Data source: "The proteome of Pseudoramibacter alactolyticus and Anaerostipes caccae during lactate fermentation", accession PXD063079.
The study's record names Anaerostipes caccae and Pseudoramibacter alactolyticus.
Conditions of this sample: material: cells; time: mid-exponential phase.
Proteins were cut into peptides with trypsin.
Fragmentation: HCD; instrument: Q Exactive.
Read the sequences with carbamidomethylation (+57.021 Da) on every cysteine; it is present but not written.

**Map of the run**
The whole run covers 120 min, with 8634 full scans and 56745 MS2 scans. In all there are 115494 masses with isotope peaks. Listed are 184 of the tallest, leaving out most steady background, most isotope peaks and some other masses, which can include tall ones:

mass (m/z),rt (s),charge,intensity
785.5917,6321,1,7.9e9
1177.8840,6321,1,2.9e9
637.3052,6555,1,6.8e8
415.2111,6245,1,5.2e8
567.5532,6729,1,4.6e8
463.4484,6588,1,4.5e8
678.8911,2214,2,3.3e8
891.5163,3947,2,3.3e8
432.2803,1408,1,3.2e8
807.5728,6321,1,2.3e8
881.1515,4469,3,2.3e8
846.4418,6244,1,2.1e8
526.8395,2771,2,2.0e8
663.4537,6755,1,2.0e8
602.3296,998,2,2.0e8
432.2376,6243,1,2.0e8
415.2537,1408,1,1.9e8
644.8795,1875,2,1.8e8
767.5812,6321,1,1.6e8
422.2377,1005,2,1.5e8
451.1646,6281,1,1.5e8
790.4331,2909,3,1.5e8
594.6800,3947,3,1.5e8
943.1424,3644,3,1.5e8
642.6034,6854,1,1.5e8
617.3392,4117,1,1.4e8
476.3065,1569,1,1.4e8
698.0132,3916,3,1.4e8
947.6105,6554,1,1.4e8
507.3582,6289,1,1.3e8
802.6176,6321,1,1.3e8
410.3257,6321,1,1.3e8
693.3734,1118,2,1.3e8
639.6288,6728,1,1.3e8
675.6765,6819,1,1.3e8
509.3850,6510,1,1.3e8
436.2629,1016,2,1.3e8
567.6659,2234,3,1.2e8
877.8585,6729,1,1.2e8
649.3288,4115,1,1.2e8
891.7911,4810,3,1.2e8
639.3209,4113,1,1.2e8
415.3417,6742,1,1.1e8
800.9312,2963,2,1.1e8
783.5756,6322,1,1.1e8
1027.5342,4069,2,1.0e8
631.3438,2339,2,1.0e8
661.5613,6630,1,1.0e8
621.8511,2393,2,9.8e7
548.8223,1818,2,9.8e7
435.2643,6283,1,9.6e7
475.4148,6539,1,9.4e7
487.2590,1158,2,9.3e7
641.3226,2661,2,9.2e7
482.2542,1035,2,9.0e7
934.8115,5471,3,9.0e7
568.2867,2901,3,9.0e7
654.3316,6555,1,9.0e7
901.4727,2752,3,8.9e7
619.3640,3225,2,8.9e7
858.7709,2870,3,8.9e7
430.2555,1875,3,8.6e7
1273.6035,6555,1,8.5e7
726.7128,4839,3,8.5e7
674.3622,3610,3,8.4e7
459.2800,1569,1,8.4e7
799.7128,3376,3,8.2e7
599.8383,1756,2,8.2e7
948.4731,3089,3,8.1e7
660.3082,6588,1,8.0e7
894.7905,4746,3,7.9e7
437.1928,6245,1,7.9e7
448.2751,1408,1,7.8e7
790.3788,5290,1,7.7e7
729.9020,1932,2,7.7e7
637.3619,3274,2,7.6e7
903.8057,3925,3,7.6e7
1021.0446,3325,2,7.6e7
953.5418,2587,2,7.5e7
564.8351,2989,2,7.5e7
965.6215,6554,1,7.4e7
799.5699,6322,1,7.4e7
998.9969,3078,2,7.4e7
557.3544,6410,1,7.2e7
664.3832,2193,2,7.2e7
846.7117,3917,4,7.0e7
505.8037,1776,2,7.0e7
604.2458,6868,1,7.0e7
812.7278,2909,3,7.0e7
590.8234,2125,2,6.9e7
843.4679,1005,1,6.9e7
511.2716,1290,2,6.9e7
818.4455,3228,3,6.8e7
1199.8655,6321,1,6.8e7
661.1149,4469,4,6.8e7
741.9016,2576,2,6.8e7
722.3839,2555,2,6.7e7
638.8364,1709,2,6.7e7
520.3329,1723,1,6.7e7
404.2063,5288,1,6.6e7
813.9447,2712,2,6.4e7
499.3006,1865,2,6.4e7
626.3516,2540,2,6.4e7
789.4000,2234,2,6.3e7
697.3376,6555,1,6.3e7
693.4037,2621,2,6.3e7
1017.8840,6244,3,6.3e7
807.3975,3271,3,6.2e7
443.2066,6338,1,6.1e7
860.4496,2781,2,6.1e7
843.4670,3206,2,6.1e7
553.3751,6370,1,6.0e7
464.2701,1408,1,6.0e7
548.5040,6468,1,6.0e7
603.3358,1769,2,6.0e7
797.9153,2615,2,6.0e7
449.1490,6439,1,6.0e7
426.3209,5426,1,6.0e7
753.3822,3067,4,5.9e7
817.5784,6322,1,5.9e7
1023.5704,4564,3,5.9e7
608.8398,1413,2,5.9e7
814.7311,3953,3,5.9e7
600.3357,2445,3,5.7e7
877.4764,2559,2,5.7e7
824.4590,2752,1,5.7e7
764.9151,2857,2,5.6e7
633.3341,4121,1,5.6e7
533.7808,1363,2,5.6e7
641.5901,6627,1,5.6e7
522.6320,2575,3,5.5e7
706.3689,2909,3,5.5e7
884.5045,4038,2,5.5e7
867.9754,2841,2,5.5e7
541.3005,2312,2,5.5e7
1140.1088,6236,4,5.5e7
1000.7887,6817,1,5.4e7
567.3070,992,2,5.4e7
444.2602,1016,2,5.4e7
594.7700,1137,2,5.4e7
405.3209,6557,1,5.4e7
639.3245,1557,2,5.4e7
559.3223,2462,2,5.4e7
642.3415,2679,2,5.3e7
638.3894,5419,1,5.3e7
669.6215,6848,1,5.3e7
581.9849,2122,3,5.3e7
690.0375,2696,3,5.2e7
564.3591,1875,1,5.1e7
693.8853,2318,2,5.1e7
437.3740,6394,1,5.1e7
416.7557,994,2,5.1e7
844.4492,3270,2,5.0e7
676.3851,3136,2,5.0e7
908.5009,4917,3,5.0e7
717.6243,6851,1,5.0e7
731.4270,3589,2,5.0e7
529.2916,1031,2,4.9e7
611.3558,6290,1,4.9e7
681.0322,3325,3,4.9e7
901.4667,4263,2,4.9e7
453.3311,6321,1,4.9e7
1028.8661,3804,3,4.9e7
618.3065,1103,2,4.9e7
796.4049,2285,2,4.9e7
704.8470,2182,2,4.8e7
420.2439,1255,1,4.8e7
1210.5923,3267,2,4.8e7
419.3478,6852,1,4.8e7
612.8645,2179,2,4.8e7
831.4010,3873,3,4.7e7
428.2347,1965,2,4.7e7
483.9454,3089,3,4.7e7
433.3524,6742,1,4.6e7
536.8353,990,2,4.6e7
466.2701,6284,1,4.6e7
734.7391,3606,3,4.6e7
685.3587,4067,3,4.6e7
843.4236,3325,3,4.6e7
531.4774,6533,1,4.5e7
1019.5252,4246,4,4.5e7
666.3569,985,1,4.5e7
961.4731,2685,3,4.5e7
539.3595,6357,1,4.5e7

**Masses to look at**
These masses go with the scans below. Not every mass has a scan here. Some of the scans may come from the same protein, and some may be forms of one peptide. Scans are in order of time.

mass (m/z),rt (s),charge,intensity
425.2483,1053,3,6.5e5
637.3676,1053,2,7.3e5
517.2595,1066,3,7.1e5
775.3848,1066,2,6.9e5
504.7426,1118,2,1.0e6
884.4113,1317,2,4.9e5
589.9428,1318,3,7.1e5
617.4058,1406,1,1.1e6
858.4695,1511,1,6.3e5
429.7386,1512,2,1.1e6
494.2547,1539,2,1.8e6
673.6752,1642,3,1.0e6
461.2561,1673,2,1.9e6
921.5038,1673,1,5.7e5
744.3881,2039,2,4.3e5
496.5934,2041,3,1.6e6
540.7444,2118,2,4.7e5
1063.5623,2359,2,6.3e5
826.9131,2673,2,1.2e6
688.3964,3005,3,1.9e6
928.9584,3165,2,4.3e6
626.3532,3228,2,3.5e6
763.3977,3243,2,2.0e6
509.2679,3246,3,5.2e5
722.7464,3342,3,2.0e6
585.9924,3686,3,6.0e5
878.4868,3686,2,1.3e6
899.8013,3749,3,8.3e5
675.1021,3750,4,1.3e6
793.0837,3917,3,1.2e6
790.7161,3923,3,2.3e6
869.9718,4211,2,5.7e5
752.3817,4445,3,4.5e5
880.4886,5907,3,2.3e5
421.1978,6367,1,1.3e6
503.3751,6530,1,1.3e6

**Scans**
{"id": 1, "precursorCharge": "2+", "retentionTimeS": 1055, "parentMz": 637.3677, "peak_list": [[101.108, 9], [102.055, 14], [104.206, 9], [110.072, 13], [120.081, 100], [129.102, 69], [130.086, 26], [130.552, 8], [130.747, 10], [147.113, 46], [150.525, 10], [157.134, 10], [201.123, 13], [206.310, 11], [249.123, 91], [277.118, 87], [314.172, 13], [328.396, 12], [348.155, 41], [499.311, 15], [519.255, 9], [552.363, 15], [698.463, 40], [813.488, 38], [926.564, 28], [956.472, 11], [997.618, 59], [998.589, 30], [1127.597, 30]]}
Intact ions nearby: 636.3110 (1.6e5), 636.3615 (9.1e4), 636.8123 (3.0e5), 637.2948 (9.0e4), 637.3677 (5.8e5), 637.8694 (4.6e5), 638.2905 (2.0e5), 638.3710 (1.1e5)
Rank 1: FEALDARPVKK
Conf.: firm, 99%
Next best: none found
From: Dehydratase large subunit (HMP0721_1963, E6MIX8)
Annotation: imm. K at 101.108, imm. E at 102.055, imm. F at 120.081, y1-H2O at 129.102, y1-NH3 at 130.086, y1 at 147.113, a2 at 249.123, b2 at 277.118, int. EAL at 314.172, b3 at 348.155, y9^2+ at 499.311, y6 at 698.463, y7 at 813.488, y8 at 926.564, y9 at 997.618

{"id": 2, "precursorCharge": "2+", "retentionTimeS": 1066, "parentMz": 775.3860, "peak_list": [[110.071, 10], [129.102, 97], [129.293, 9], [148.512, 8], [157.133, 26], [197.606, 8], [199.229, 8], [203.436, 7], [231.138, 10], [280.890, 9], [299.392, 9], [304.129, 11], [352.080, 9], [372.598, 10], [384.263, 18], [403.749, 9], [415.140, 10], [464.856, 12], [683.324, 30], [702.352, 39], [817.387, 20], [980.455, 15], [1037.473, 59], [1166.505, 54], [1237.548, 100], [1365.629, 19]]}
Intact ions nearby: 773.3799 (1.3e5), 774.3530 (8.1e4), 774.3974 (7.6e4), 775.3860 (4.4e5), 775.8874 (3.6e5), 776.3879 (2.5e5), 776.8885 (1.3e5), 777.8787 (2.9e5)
Rank 1: AIKAEGYDGGDRGAAV
Conf.: good, 90%
Next best: none found
From: DUF975 family protein (HMP0721_0136, E6MDQ4)
Annotation: a2 at 157.133, b4 at 384.263, y14^2+ at 683.324, y8 at 702.352, y9 at 817.387, y10 at 980.455, y11 at 1037.473, y12 at 1166.505, y13 at 1237.548, y14 at 1365.629

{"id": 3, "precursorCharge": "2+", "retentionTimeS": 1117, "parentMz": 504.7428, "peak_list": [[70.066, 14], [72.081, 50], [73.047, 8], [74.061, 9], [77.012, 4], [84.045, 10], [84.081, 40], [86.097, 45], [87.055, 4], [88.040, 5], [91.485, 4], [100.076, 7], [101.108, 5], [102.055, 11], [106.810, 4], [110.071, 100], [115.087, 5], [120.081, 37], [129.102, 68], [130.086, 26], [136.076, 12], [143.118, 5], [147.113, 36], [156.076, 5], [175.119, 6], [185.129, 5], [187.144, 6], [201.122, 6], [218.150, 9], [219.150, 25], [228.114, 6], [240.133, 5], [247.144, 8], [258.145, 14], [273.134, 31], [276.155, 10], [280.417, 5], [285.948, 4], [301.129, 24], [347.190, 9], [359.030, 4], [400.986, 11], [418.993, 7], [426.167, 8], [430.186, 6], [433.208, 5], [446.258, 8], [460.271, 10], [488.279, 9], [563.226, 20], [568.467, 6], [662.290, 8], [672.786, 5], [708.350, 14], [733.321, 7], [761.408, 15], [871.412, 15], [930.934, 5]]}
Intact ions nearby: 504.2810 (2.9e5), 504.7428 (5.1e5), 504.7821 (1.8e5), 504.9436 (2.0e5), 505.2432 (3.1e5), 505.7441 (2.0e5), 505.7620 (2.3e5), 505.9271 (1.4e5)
Rank 1: HYFDVAEK
Conf.: firm, 99%
Next best: none found
From: Small ribosomal subunit protein uS4 (rpsD, E6MHJ8)
Annotation: imm. V at 72.081, imm. E-H2O at 84.045, imm. K-NH3 at 84.081, imm. D at 88.040, imm. K at 101.108, imm. E at 102.055, imm. H at 110.071, imm. F at 120.081, y1-H2O at 129.102, y1-NH3 at 130.086, imm. Y at 136.076, y1 at 147.113, y2-H2O at 258.145, a2 at 273.134, y2 at 276.155, b2 at 301.129, y3 at 347.190, int. YFD at 426.167, b3-H2O at 430.186, int. FDVA at 433.208, y4 at 446.258, b4 at 563.226, b5 at 662.290, y6 at 708.350, b6 at 733.321, y7 at 871.412

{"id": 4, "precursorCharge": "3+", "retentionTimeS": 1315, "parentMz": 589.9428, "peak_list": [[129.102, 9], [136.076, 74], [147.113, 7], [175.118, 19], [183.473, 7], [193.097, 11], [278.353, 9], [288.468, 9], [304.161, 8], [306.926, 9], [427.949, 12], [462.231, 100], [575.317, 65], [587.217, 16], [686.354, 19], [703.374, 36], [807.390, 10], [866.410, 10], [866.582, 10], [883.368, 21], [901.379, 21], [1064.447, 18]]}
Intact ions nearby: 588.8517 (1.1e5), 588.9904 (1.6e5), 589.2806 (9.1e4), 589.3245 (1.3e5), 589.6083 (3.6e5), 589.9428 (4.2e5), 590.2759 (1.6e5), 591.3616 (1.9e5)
Rank 1: NDYHGVGTGYQISAER picked at isotope +1
Conf.: good, 90%
Next best: none found
From: Dehydratase large subunit (HMP0721_1963, E6MIX8)
Annotation: imm. Y at 136.076, y1 at 175.118, y2 at 304.161, y4 at 462.231, y5 at 575.317, b5 at 587.217, y6-NH3 at 686.354, y6 at 703.374, b9-H2O at 883.368, b9 at 901.379, b10 at 1064.447

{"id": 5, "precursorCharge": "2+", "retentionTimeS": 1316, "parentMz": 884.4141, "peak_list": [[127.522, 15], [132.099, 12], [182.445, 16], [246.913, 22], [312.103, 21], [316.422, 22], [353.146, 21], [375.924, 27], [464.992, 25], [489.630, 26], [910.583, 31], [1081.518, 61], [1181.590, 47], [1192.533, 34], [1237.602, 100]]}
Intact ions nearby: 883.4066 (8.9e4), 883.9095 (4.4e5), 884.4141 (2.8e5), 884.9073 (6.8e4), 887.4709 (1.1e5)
Rank 1: NDYHGVGTGYQISAER picked at isotope +1
Conf.: tentative, 60%
Next best: none found
From: Dehydratase large subunit (HMP0721_1963, E6MIX8), if the peptide is right
Annotation: y10 at 1081.518, y12 at 1237.602

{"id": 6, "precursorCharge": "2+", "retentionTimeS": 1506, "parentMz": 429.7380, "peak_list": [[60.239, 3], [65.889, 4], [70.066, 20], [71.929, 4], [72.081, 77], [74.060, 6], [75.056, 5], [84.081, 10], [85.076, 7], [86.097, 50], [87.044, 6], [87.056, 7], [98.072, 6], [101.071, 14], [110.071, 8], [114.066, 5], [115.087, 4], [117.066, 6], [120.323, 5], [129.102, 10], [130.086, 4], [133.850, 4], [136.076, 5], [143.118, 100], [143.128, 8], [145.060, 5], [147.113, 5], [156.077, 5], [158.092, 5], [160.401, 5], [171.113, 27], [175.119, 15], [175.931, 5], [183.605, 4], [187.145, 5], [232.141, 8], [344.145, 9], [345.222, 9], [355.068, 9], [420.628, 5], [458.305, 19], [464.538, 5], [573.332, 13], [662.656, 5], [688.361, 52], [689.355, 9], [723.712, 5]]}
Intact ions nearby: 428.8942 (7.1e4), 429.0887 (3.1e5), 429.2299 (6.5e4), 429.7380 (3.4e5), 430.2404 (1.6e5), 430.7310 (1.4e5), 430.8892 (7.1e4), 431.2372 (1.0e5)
Rank 1: AVDDLLGR
Conf.: firm, 99%
Next best: none found
From: Dehydratase large subunit (HMP0721_1963, E6MIX8)
Annotation: imm. V at 72.081, imm. L/I at 86.097, a2 at 143.118, y1-NH3 at 158.092, b2 at 171.113, y1 at 175.119, y2 at 232.141, int. DDL at 344.145, y3 at 345.222, y4 at 458.305, y5 at 573.332, y6 at 688.361

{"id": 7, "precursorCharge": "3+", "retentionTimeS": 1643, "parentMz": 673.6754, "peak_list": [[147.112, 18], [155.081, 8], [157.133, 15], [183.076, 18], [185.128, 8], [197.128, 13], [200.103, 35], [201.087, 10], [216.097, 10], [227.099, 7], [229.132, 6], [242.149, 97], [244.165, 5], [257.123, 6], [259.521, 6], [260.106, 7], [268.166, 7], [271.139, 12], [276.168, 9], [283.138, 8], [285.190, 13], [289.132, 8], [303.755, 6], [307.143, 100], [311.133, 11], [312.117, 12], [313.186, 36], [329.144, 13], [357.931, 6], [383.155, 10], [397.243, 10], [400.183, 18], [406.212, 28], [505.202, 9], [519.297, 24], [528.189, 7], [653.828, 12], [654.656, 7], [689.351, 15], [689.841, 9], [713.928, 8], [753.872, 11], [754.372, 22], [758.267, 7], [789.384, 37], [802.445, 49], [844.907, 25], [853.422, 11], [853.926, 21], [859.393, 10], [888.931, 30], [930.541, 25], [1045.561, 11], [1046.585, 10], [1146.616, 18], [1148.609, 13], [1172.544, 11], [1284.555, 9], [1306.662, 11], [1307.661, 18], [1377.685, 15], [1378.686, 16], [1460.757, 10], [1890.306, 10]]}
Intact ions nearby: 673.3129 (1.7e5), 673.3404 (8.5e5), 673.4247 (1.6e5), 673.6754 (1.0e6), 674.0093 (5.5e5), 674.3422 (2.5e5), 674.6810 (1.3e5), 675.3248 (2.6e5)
Rank 1: GALAQAEACTDKPSVLVCK picked at isotope +1
Conf.: firm, 99%
Next best: none found
From: Transketolase, thiamine diphosphate binding domain protein (HMP0721_1323, E6MH38)
Annotation: y1 at 147.112, int. AL-CO at 157.133, int. AE-H2O at 183.076, int. AL at 185.128, int. AQ at 200.103, int. AE at 201.087, b3 at 242.149, int. VC at 260.106, int. AQA at 271.139, a4 at 285.190, y2-H2O at 289.132, y2 at 307.143, int. QAE-H2O at 311.133, b4 at 313.186, int. QAE at 329.144, int. PSVL at 397.243, int. AQAE at 400.183, y3 at 406.212, y4 at 519.297, y11^2+ at 653.828, y12^2+ at 689.351, y13^2+ at 753.872, y13^2+ M+1 at 754.372, y14^2+ at 789.384, y7 at 802.445, y15-NH3^2+ at 844.907, y15^2+ at 853.422, y15^2+ M+1 at 853.926, y16^2+ at 888.931, y8 at 930.541, y9 at 1045.561, y10 at 1146.616, y11 at 1306.662, y11 M+1 at 1307.661, y12 at 1377.685, y12 M+1 at 1378.686

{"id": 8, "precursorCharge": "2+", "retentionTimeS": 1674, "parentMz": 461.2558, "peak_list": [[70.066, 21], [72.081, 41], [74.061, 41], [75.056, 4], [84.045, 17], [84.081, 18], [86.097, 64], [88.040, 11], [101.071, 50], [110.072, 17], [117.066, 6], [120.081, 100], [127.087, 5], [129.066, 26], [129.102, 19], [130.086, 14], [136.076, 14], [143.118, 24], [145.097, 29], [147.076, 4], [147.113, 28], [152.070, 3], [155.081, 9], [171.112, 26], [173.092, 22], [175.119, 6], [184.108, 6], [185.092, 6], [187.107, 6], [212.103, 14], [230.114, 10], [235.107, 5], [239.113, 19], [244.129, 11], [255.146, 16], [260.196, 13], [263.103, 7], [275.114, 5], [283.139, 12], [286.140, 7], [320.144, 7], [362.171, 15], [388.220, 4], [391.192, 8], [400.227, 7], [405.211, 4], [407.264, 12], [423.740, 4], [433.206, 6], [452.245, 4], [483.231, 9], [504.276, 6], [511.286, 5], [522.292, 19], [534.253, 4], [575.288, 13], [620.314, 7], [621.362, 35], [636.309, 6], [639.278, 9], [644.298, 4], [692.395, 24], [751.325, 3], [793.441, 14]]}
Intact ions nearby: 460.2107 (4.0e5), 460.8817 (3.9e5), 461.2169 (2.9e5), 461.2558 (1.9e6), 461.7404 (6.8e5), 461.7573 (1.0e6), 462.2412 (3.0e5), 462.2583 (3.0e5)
Rank 1: GATAVDFIK
Conf.: firm, 99%
Next best: none found
From: Dehydratase large subunit (HMP0721_1963, E6MIX8)
Annotation: imm. V at 72.081, imm. T at 74.061, imm. K-NH3 at 84.081, imm. L/I at 86.097, imm. D at 88.040, a2 at 101.071, imm. F at 120.081, b2 at 129.066, y1-H2O at 129.102, y1-NH3 at 130.086, int. AV-CO at 143.118, int. AT-CO at 145.097, y1 at 147.113, int. AT-H2O at 155.081, int. AV at 171.112, int. AT at 173.092, b3-H2O at 212.103, b3 at 230.114, int. DF-CO at 235.107, int. ATA at 244.129, y2 at 260.196, int. DF at 263.103, b4-H2O at 283.139, int. AVD at 286.140, int. VDF at 362.171, y7-H2O^2+ at 388.220, b5 at 400.227, y3 at 407.264, y8-H2O^2+ at 423.740, int. AVDF at 433.206, p-H2O^2+ at 452.245, y4-H2O at 504.276, y4 at 522.292, y5 at 621.362, b7-H2O at 644.298, y6 at 692.395, y7 at 793.441

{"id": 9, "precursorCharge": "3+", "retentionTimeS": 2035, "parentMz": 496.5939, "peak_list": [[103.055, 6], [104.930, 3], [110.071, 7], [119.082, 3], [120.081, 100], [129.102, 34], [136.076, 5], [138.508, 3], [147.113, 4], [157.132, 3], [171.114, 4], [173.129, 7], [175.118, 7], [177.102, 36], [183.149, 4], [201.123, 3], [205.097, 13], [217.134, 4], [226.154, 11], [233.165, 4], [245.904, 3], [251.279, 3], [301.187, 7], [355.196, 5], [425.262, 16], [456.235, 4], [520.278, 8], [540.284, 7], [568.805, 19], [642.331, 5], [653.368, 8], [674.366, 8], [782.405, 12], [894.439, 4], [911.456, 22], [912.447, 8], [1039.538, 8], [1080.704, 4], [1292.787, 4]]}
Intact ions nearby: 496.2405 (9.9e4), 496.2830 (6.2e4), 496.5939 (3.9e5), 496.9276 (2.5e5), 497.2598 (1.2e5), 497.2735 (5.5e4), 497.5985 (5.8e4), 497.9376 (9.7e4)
Rank 1: GFFPKEELDHLR
Conf.: firm, 99%
Next best: none found
From: Transketolase, thiamine diphosphate binding domain protein (HMP0721_1323, E6MH38)
Annotation: imm. H at 110.071, imm. F at 120.081, y1 at 175.118, a2 at 177.102, b2 at 205.097, int. PK at 226.154, int. PKE at 355.196, y3 at 425.262, y7^2+ at 456.235, y8^2+ at 520.278, y4 at 540.284, y9^2+ at 568.805, y10^2+ at 642.331, y5 at 653.368, y6 at 782.405, y7-NH3 at 894.439, y7 at 911.456, y8 at 1039.538

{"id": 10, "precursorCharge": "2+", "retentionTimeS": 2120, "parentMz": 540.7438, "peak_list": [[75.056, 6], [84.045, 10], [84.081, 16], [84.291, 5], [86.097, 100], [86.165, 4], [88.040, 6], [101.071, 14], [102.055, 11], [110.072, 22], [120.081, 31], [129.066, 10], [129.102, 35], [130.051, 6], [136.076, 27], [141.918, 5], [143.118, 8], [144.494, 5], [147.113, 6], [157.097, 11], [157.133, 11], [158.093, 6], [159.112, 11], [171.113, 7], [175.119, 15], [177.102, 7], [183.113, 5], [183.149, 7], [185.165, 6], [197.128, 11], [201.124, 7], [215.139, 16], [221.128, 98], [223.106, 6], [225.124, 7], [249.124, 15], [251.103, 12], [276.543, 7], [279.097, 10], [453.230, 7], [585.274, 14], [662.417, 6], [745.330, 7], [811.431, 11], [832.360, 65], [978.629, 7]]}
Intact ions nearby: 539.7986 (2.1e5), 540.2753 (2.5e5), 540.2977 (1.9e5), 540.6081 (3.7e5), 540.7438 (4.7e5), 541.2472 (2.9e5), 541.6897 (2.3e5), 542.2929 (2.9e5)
Rank 1: TFSYEFMR
Conf.: good, 95%
Next best: none found
From: Transcriptional regulator, MarR family (HMP0721_2230, E6MJP5)
Annotation: imm. E-H2O at 84.045, imm. E at 102.055, imm. F at 120.081, imm. Y at 136.076, y1-NH3 at 158.093, y1 at 175.119, a2 at 221.128, b2 at 249.124, y3 at 453.230, y5 at 745.330, y6 at 832.360

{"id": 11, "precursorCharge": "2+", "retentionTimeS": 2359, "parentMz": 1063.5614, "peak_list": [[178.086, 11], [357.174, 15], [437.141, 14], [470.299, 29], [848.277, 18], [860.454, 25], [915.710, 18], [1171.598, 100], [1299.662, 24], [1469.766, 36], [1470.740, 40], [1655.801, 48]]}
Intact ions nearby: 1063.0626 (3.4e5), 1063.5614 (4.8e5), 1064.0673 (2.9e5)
Rank 1: DLKIDAGLQPVDEDTVVAAR picked at isotope +1
Conf.: good, 90%
Next best: none found
From: Dehydratase large subunit (HMP0721_1963, E6MIX8)
Annotation: b4 at 470.299, y8 at 860.454, y11 at 1171.598, y12 at 1299.662, y14 at 1469.766

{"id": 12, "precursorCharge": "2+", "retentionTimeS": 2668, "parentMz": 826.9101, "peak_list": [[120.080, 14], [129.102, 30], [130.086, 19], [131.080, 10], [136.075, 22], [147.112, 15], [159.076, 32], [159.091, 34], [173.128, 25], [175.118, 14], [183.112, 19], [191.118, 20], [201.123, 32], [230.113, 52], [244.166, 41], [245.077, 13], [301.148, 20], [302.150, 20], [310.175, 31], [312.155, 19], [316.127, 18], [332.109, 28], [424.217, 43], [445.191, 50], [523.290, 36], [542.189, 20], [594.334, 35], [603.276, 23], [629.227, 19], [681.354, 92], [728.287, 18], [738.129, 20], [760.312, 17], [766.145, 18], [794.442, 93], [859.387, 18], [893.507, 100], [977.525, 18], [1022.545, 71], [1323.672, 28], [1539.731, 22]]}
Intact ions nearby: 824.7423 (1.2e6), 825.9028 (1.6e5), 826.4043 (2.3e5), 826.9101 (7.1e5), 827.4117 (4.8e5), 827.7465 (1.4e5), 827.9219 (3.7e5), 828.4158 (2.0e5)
Rank 1: LSEDWEVISAVNYK
Conf.: firm, 99%
Next best: none found
From: Dehydratase large subunit (HMP0721_1963, E6MIX8)
Annotation: y1-H2O at 129.102, y1-NH3 at 130.086, int. SA-CO at 131.080, imm. Y at 136.075, y1 at 147.112, int. SA at 159.076, imm. W at 159.091, a2 at 173.128, b2-H2O at 183.112, b2 at 201.123, int. ED at 245.077, y2 at 310.175, b3-H2O at 312.155, int. WE at 316.127, int. SED at 332.109, y3 at 424.217, b4 at 445.191, y4 at 523.290, y6 at 681.354, b6 at 760.312, y7 at 794.442, b7 at 859.387, y8 at 893.507, y9 at 1022.545, y13 at 1539.731

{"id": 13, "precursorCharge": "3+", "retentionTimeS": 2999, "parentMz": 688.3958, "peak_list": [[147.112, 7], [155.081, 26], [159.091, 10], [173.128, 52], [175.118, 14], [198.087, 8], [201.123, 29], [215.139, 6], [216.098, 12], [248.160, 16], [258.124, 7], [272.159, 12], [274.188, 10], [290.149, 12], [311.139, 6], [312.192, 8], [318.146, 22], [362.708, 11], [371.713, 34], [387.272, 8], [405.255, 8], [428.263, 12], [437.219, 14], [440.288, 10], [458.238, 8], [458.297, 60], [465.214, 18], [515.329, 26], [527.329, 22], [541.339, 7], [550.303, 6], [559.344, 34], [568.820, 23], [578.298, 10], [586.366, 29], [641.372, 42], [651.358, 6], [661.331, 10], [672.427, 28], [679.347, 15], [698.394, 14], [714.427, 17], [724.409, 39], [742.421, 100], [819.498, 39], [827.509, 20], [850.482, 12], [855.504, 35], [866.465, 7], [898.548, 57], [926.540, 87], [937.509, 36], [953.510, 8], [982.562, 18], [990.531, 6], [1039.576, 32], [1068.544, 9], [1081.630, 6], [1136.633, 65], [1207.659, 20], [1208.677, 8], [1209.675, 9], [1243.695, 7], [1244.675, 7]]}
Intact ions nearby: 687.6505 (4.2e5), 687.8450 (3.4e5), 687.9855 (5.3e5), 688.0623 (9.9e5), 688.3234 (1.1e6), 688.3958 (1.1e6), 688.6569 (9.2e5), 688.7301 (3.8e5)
Rank 1: RGITVNTIAPGYFITPLTK picked at isotope +1
Conf.: firm, 99%
Next best: none found
From: Oxidoreductase, short chain dehydrogenase/reductase family protein (HMP0721_1453, E6MHG8)
Annotation: y1 at 147.112, int. PG at 155.081, int. TV-CO at 173.128, int. NT-H2O at 198.087, int. TV at 201.123, int. IT at 215.139, int. NT at 216.098, y2 at 248.160, int. GIT at 272.159, int. YF at 311.139, int. ITP at 312.192, int. PGY at 318.146, b7-H2O^2+ at 362.708, b7^2+ at 371.713, b4 at 428.263, y4-H2O at 440.288, y4 at 458.297, int. PGYF at 465.214, b5 at 527.329, y5-H2O at 541.339, y5 at 559.344, y10^2+ at 568.820, int. PGYFI at 578.298, b6 at 641.372, y6 at 672.427, int. PGYFIT at 679.347, a7 at 714.427, b7-H2O at 724.409, b7 at 742.421, y7 at 819.498, a8 at 827.509, b8 at 855.504, a9 at 898.548, b9 at 926.540, y8 at 982.562, y9 at 1039.576, y10 at 1136.633, y11 at 1207.659

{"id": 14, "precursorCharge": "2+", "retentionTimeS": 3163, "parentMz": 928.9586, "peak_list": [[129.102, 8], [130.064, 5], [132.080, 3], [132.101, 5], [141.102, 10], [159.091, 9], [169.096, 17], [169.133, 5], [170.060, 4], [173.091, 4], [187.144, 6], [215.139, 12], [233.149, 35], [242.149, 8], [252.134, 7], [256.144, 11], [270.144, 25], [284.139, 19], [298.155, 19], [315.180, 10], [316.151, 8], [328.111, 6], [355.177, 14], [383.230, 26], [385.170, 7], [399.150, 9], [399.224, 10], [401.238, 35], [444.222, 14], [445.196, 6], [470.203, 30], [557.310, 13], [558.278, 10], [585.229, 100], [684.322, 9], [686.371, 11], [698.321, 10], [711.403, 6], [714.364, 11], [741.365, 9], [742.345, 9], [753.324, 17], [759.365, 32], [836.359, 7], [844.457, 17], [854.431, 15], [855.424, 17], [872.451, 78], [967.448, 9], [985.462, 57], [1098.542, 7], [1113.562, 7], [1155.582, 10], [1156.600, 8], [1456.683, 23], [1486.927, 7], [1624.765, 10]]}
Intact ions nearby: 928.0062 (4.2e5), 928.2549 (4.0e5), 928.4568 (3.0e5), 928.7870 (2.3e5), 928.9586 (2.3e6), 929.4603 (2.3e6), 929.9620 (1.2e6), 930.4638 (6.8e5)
Rank 1: WKEISDIPWADDPATI
Conf.: firm, 99%
Next best: none found
From: Dehydratase large subunit (HMP0721_1963, E6MIX8)
Annotation: y1 at 132.101, int. PA-CO at 141.102, imm. W at 159.091, int. PA at 169.096, int. AT at 173.091, y2-H2O at 215.139, y2 at 233.149, int. PAT-H2O at 252.134, int. PW-CO at 256.144, int. PAT at 270.144, int. PW at 284.139, b2-NH3 at 298.155, b2 at 315.180, int. ISD at 316.151, int. DDP at 328.111, int. PWA at 355.177, y4-H2O at 383.230, int. DPAT at 385.170, int. ADDP at 399.150, y4 at 401.238, b3 at 444.222, int. PWAD at 470.203, b4 at 557.310, int. PWADD at 585.229, y7-H2O at 684.322, b6-H2O at 741.365, b6-NH3 at 742.345, b6 at 759.365, a7 at 844.457, b7-H2O at 854.431, b7-NH3 at 855.424, b7 at 872.451, y9-H2O at 967.448, y9 at 985.462, y10 at 1098.542, b9 at 1155.582, b12 at 1456.683, b14 at 1624.765

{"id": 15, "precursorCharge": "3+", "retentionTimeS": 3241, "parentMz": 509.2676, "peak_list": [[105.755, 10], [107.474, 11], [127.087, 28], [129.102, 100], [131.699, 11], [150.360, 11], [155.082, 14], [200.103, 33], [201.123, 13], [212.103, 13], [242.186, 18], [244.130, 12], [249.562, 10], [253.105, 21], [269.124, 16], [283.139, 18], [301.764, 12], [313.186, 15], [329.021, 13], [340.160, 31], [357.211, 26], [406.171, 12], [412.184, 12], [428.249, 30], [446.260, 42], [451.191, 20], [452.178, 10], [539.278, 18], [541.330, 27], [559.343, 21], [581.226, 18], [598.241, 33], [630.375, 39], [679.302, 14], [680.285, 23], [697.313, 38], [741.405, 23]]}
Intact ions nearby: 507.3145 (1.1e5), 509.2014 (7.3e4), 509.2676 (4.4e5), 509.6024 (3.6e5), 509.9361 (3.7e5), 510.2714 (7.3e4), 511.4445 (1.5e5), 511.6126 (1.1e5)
Rank 1: GPNAEEVAQALKDLA
Conf.: firm, 99%
Next best: none found
From: Transketolase, thiamine diphosphate binding domain protein (HMP0721_1323, E6MH38)
Annotation: a2 at 127.087, b2 at 155.082, int. AQ at 200.103, int. PN at 212.103, int. LK at 242.186, int. KD at 244.130, b3 at 269.124, int. PNA at 283.139, int. QAL at 313.186, b4 at 340.160, int. LKD at 357.211, int. PNAE at 412.184, y4-H2O at 428.249, y4 at 446.260, b5-H2O at 451.191, b5-NH3 at 452.178, y5-H2O at 541.330, y5 at 559.343, b6-NH3 at 581.226, b6 at 598.241, y6 at 630.375, b7-H2O at 679.302, b7-NH3 at 680.285, b7 at 697.313, y7-NH3 at 741.405

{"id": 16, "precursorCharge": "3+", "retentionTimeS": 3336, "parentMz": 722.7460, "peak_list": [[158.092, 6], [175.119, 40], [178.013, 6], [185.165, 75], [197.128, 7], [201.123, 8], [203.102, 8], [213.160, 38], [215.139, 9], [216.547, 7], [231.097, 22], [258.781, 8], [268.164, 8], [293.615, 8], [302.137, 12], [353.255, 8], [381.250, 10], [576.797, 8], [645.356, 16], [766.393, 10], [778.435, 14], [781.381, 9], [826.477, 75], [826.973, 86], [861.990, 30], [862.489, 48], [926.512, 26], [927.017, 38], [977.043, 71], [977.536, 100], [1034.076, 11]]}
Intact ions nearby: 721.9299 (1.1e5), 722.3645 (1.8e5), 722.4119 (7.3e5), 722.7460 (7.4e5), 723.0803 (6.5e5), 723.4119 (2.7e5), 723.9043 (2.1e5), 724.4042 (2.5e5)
Rank 1: VLTEAPGIILLERDELLDR picked at isotope +1
Conf.: good, 90%
Next best: none found
From: ACT domain protein (HMP0721_2374, E6MK38)
Annotation: y1-NH3 at 158.092, y1 at 175.119, a2 at 185.165, int. LT-H2O at 197.128, int. TE-CO at 203.102, b2 at 213.160, int. LT at 215.139, int. TE at 231.097, int. PGI at 268.164, int. TEA at 302.137, int. PGII at 381.250, y5 at 645.356, y14^2+ at 826.477, y14^2+ M+1 at 826.973, y15^2+ at 861.990, y15^2+ M+1 at 862.489, y16^2+ at 926.512, y16^2+ M+1 at 927.017, y17^2+ at 977.043

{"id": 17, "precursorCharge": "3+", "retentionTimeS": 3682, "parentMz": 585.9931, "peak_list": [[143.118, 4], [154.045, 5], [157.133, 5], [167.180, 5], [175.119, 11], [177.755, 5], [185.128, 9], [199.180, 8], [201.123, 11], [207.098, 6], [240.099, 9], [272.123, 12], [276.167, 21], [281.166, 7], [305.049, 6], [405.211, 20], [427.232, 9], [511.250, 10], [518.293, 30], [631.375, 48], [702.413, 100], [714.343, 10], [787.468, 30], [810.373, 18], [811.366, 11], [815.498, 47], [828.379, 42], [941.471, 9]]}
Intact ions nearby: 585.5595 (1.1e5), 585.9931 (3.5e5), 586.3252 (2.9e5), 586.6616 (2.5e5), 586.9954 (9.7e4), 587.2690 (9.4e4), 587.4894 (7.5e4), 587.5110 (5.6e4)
Rank 1: QQGITGENLLALLETR
Conf.: firm, 99%
Next best: none found
From: Small ribosomal subunit protein uS4 (rpsD, E6MHJ8)
Annotation: int. LA-CO at 157.133, y1 at 175.119, int. LA at 185.128, b2-NH3 at 240.099, y2 at 276.167, y3 at 405.211, b4 at 427.232, b5-NH3 at 511.250, y4 at 518.293, y5 at 631.375, y6 at 702.413, b7 at 714.343, b8-H2O at 810.373, b8-NH3 at 811.366, y7 at 815.498, b8 at 828.379, b9 at 941.471

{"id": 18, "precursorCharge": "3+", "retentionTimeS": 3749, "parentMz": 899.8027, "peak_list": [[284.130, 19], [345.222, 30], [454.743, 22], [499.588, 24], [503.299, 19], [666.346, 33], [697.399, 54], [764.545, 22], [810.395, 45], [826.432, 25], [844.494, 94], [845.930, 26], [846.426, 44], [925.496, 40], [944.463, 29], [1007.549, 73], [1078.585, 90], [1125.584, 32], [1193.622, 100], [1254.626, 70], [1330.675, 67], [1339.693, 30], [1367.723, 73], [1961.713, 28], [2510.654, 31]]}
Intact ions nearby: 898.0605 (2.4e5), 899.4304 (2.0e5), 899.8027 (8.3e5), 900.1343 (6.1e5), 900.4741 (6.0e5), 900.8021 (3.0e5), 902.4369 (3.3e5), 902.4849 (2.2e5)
Rank 1: RQALIDEVAEEIHDAYGVETLAVR
Conf.: good, 90%
Next best: none found
From: Oxidoreductase, short chain dehydrogenase/reductase family protein (HMP0721_1453, E6MHG8)
Annotation: y3 at 345.222, b8-NH3^2+ at 454.743, b6 at 697.399, b14^2+ at 810.395, b7 at 826.432, y8 at 844.494, b15^2+ at 845.930, b15^2+ M+1 at 846.426, b8 at 925.496, y9 at 1007.549, y10 at 1078.585, b10 at 1125.584, y11 at 1193.622, b11 at 1254.626, y12 at 1330.675, b12 at 1367.723

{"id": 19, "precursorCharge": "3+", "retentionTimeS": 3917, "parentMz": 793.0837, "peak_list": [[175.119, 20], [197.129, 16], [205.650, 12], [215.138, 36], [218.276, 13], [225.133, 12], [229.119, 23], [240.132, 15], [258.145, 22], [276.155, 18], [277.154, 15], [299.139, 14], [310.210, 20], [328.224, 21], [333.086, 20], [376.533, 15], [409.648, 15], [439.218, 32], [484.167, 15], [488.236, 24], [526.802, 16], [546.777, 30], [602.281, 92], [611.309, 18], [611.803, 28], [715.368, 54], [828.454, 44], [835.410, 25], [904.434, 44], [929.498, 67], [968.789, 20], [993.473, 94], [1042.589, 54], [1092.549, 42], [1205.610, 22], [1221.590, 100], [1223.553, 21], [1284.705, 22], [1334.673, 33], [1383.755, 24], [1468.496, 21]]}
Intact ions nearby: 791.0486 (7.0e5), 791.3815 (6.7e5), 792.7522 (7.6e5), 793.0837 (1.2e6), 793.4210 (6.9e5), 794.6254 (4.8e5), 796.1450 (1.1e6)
Rank 1: AASGHPGGSLSAVEILTLLYYEK picked at isotope +1
Conf.: firm, 99%
Next best: none found
From: Transketolase, thiamine diphosphate binding domain protein (HMP0721_1323, E6MH38)
Annotation: int. LT-H2O at 197.129, int. LT at 215.138, int. VE at 229.119, y2-H2O at 258.145, y2 at 276.155, int. LY at 277.154, int. ILT at 328.224, y3 at 439.218, b12-H2O^2+ at 488.236, b13^2+ at 546.777, y4 at 602.281, y5 at 715.368, y6 at 828.454, b10 at 835.410, b11-H2O at 904.434, y7 at 929.498, b12 at 993.473, y8 at 1042.589, b13 at 1092.549, b14 at 1221.590, y10 at 1284.705, b15 at 1334.673, y11 at 1383.755

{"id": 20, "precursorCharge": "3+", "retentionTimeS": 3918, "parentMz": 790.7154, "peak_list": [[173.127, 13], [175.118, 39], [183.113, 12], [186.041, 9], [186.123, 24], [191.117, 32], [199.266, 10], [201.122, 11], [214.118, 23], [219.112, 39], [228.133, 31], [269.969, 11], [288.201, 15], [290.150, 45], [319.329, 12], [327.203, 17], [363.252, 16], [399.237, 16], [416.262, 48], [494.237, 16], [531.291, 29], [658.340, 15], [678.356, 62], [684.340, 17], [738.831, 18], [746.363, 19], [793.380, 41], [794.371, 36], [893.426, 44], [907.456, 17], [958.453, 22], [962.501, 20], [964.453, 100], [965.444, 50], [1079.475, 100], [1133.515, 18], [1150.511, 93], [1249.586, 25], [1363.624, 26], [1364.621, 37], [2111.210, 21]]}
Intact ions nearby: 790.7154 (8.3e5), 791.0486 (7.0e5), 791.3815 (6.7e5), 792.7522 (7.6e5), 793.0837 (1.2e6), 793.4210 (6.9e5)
Rank 1: FAAFGWNVINVADGNDFDQLR picked at isotope +1
Conf.: firm, 98%
Next best: none found
From: Transketolase, thiamine diphosphate binding domain protein (HMP0721_1323, E6MH38)
Annotation: y1 at 175.118, int. NV-CO at 186.123, a2 at 191.117, int. NV at 214.118, b2 at 219.112, int. IN at 228.133, y2 at 288.201, b3 at 290.150, int. NVI at 327.203, y3-NH3 at 399.237, y3 at 416.262, b5 at 494.237, y4 at 531.291, y5 at 678.356, y6 at 793.380, b7 at 794.371, b8 at 893.426, y17-NH3^2+ at 958.453, y8 at 964.453, y9 at 1079.475, y10 at 1150.511, y11 at 1249.586, y12 at 1363.624, y12 M+1 at 1364.621

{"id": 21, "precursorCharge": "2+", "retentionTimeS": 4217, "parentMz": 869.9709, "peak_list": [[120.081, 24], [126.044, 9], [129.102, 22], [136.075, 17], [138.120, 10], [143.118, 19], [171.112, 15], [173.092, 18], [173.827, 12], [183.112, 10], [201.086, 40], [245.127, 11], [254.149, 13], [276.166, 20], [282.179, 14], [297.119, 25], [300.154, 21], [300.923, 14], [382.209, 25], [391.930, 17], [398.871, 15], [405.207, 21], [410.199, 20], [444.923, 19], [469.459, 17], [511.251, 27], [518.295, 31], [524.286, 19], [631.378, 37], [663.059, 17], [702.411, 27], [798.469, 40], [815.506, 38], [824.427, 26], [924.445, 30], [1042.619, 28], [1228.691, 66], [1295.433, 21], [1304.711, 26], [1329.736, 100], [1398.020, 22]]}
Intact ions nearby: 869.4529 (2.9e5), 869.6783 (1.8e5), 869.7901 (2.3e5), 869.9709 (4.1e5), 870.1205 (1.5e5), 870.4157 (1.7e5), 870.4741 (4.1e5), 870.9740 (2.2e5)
Relative to scan 17, this peptide measures about 17.03 Da lighter. Recurring here: scan 17's y2, y3, y4, y5, y6 and y7. Moved by the same mass: scan 17's b4 to 410.199, b9 to 924.445.
Rank 1: (pyro)-QQGITGENLLALLETR
Conf.: firm, 99%
Next best: none found
From: Small ribosomal subunit protein uS4 (rpsD, E6MHJ8)
Annotation: int. GI-CO at 143.118, int. GI at 171.112, y2 at 276.166, b3 at 297.119, a4 at 382.209, y3 at 405.207, b4 at 410.199, b5 at 511.251, y4 at 518.295, y5 at 631.378, y6 at 702.411, y7-NH3 at 798.469, y7 at 815.506, b9 at 924.445, y9 at 1042.619, y11 at 1228.691, y12 at 1329.736

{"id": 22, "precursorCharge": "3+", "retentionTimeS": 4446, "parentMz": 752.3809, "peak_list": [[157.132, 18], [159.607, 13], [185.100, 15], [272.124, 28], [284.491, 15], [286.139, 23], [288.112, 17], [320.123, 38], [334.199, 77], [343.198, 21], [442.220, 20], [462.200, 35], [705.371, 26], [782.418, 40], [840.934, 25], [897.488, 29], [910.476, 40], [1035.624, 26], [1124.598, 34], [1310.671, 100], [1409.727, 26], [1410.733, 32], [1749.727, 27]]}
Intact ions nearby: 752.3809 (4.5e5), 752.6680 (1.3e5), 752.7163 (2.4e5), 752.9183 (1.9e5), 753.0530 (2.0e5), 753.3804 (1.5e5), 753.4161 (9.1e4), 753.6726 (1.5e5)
Rank 1: GDFAAIGDVVGETIQHIEEVR
Conf.: good, 90%
Next best: none found
From: Replicative DNA helicase (dnaB, E6MIK4)
Annotation: int. GDV at 272.124, int. IGD at 286.139, b3 at 320.123, int. TIQ at 343.198, b5 at 462.200, y12^2+ at 705.371, y6 at 782.418, y15^2+ at 840.934, y16^2+ at 897.488, y7 at 910.476, y9 at 1124.598, y11 at 1310.671, y12 at 1409.727, y12 M+1 at 1410.733

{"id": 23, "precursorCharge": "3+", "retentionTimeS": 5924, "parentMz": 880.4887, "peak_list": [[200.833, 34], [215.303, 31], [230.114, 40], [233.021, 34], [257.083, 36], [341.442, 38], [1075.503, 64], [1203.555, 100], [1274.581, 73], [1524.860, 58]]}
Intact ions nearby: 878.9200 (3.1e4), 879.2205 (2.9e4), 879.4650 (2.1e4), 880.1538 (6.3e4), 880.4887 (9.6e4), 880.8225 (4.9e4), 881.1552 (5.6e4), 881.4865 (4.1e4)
Rank 1: TGALLTAAVLIGAVLAGASEDEQQALR picked at isotope +1
Conf.: tentative, 60%
Next best: none found
From: Farnesyl diphosphate synthase (HMP0721_0543, E6MEW0), if the peptide is right
Annotation: b3 at 230.114, y9 at 1075.503, y11 at 1203.555, y12 at 1274.581

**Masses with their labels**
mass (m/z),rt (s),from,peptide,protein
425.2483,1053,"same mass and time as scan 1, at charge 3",FEALDARPVKK,Dehydratase large subunit (E6MIX8)
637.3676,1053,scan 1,FEALDARPVKK,Dehydratase large subunit (E6MIX8)
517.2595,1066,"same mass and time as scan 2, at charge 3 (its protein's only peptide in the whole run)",AIKAEGYDGGDRGAAV,DUF975 family protein (E6MDQ4) (rests on one peptide)
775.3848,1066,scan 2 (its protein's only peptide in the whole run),AIKAEGYDGGDRGAAV,DUF975 family protein (E6MDQ4) (rests on one peptide)
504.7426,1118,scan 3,HYFDVAEK,rpsD
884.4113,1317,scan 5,NDYHGVGTGYQISAER picked at isotope +1 (uncertain),"Dehydratase large subunit (E6MIX8), if the peptide is right"
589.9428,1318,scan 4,NDYHGVGTGYQISAER picked at isotope +1,Dehydratase large subunit (E6MIX8)
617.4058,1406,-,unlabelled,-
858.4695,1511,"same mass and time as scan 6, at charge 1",AVDDLLGR,Dehydratase large subunit (E6MIX8)
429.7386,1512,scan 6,AVDDLLGR,Dehydratase large subunit (E6MIX8)
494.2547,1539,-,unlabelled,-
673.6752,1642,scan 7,GALAQAEACTDKPSVLVCK picked at isotope +1,"Transketolase, thiamine diphosphate binding domain protein (E6MH38)"
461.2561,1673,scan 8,GATAVDFIK,Dehydratase large subunit (E6MIX8)
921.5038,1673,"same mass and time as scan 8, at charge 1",GATAVDFIK,Dehydratase large subunit (E6MIX8)
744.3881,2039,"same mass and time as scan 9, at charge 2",GFFPKEELDHLR,"Transketolase, thiamine diphosphate binding domain protein (E6MH38)"
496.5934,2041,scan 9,GFFPKEELDHLR,"Transketolase, thiamine diphosphate binding domain protein (E6MH38)"
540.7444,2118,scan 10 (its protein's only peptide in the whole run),TFSYEFMR,"Transcriptional regulator, MarR family (E6MJP5) (rests on one peptide)"
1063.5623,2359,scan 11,DLKIDAGLQPVDEDTVVAAR picked at isotope +1,Dehydratase large subunit (E6MIX8)
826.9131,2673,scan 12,LSEDWEVISAVNYK,Dehydratase large subunit (E6MIX8)
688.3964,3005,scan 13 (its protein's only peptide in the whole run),RGITVNTIAPGYFITPLTK picked at isotope +1,"Oxidoreductase, short chain dehydrogenase/reductase family protein (E6MHG8) (rests on one peptide)"
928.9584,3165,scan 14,WKEISDIPWADDPATI,Dehydratase large subunit (E6MIX8)
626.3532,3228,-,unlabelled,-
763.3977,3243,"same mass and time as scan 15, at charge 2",GPNAEEVAQALKDLA,"Transketolase, thiamine diphosphate binding domain protein (E6MH38)"
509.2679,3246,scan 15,GPNAEEVAQALKDLA,"Transketolase, thiamine diphosphate binding domain protein (E6MH38)"
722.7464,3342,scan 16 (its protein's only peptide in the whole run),VLTEAPGIILLERDELLDR picked at isotope +1,ACT domain protein (E6MK38) (rests on one peptide)
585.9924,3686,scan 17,QQGITGENLLALLETR,rpsD
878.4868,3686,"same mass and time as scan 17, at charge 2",QQGITGENLLALLETR,rpsD
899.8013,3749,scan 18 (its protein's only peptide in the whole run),RQALIDEVAEEIHDAYGVETLAVR,"Oxidoreductase, short chain dehydrogenase/reductase family protein (E6MHG8) (rests on one peptide)"
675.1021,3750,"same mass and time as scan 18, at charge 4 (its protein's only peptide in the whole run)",RQALIDEVAEEIHDAYGVETLAVR,"Oxidoreductase, short chain dehydrogenase/reductase family protein (E6MHG8) (rests on one peptide)"
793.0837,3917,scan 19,AASGHPGGSLSAVEILTLLYYEK picked at isotope +1,"Transketolase, thiamine diphosphate binding domain protein (E6MH38)"
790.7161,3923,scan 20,FAAFGWNVINVADGNDFDQLR picked at isotope +1,"Transketolase, thiamine diphosphate binding domain protein (E6MH38)"
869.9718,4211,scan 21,(pyro)-QQGITGENLLALLETR,rpsD
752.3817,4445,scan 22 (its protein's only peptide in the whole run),GDFAAIGDVVGETIQHIEEVR,dnaB (rests on one peptide)
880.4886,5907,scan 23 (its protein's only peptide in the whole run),TGALLTAAVLIGAVLAGASEDEQQALR picked at isotope +1 (uncertain),"Farnesyl diphosphate synthase (E6MEW0), if the peptide is right (rests on one peptide)"
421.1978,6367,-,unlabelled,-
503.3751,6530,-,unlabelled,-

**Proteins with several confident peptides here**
- Scans 1, 4, 6, 8, 11, 12 and 14: 7 peptides of Dehydratase large subunit (HMP0721_1963, E6MIX8). These scans cover residues 6-16, 393-412, 459-475 and 508-553 of its 553 residues. Scan 5 may belong here too.
- Scans 3, 17 and 21: 2 peptides of Small ribosomal subunit protein uS4 (rpsD, E6MHJ8). These scans cover residues 77-100 of its 209 residues.
- Scans 7, 9, 15, 19 and 20: 5 peptides of Transketolase, thiamine diphosphate binding domain protein (HMP0721_1323, E6MH38). These scans cover residues 34-56, 91-102, 207-246 and 266-280 of its 280 residues.
- Scans 13 and 18: 2 peptides of Oxidoreductase, short chain dehydrogenase/reductase family protein (HMP0721_1453, E6MHG8). These scans cover residues 42-65 and 183-201 of its 257 residues.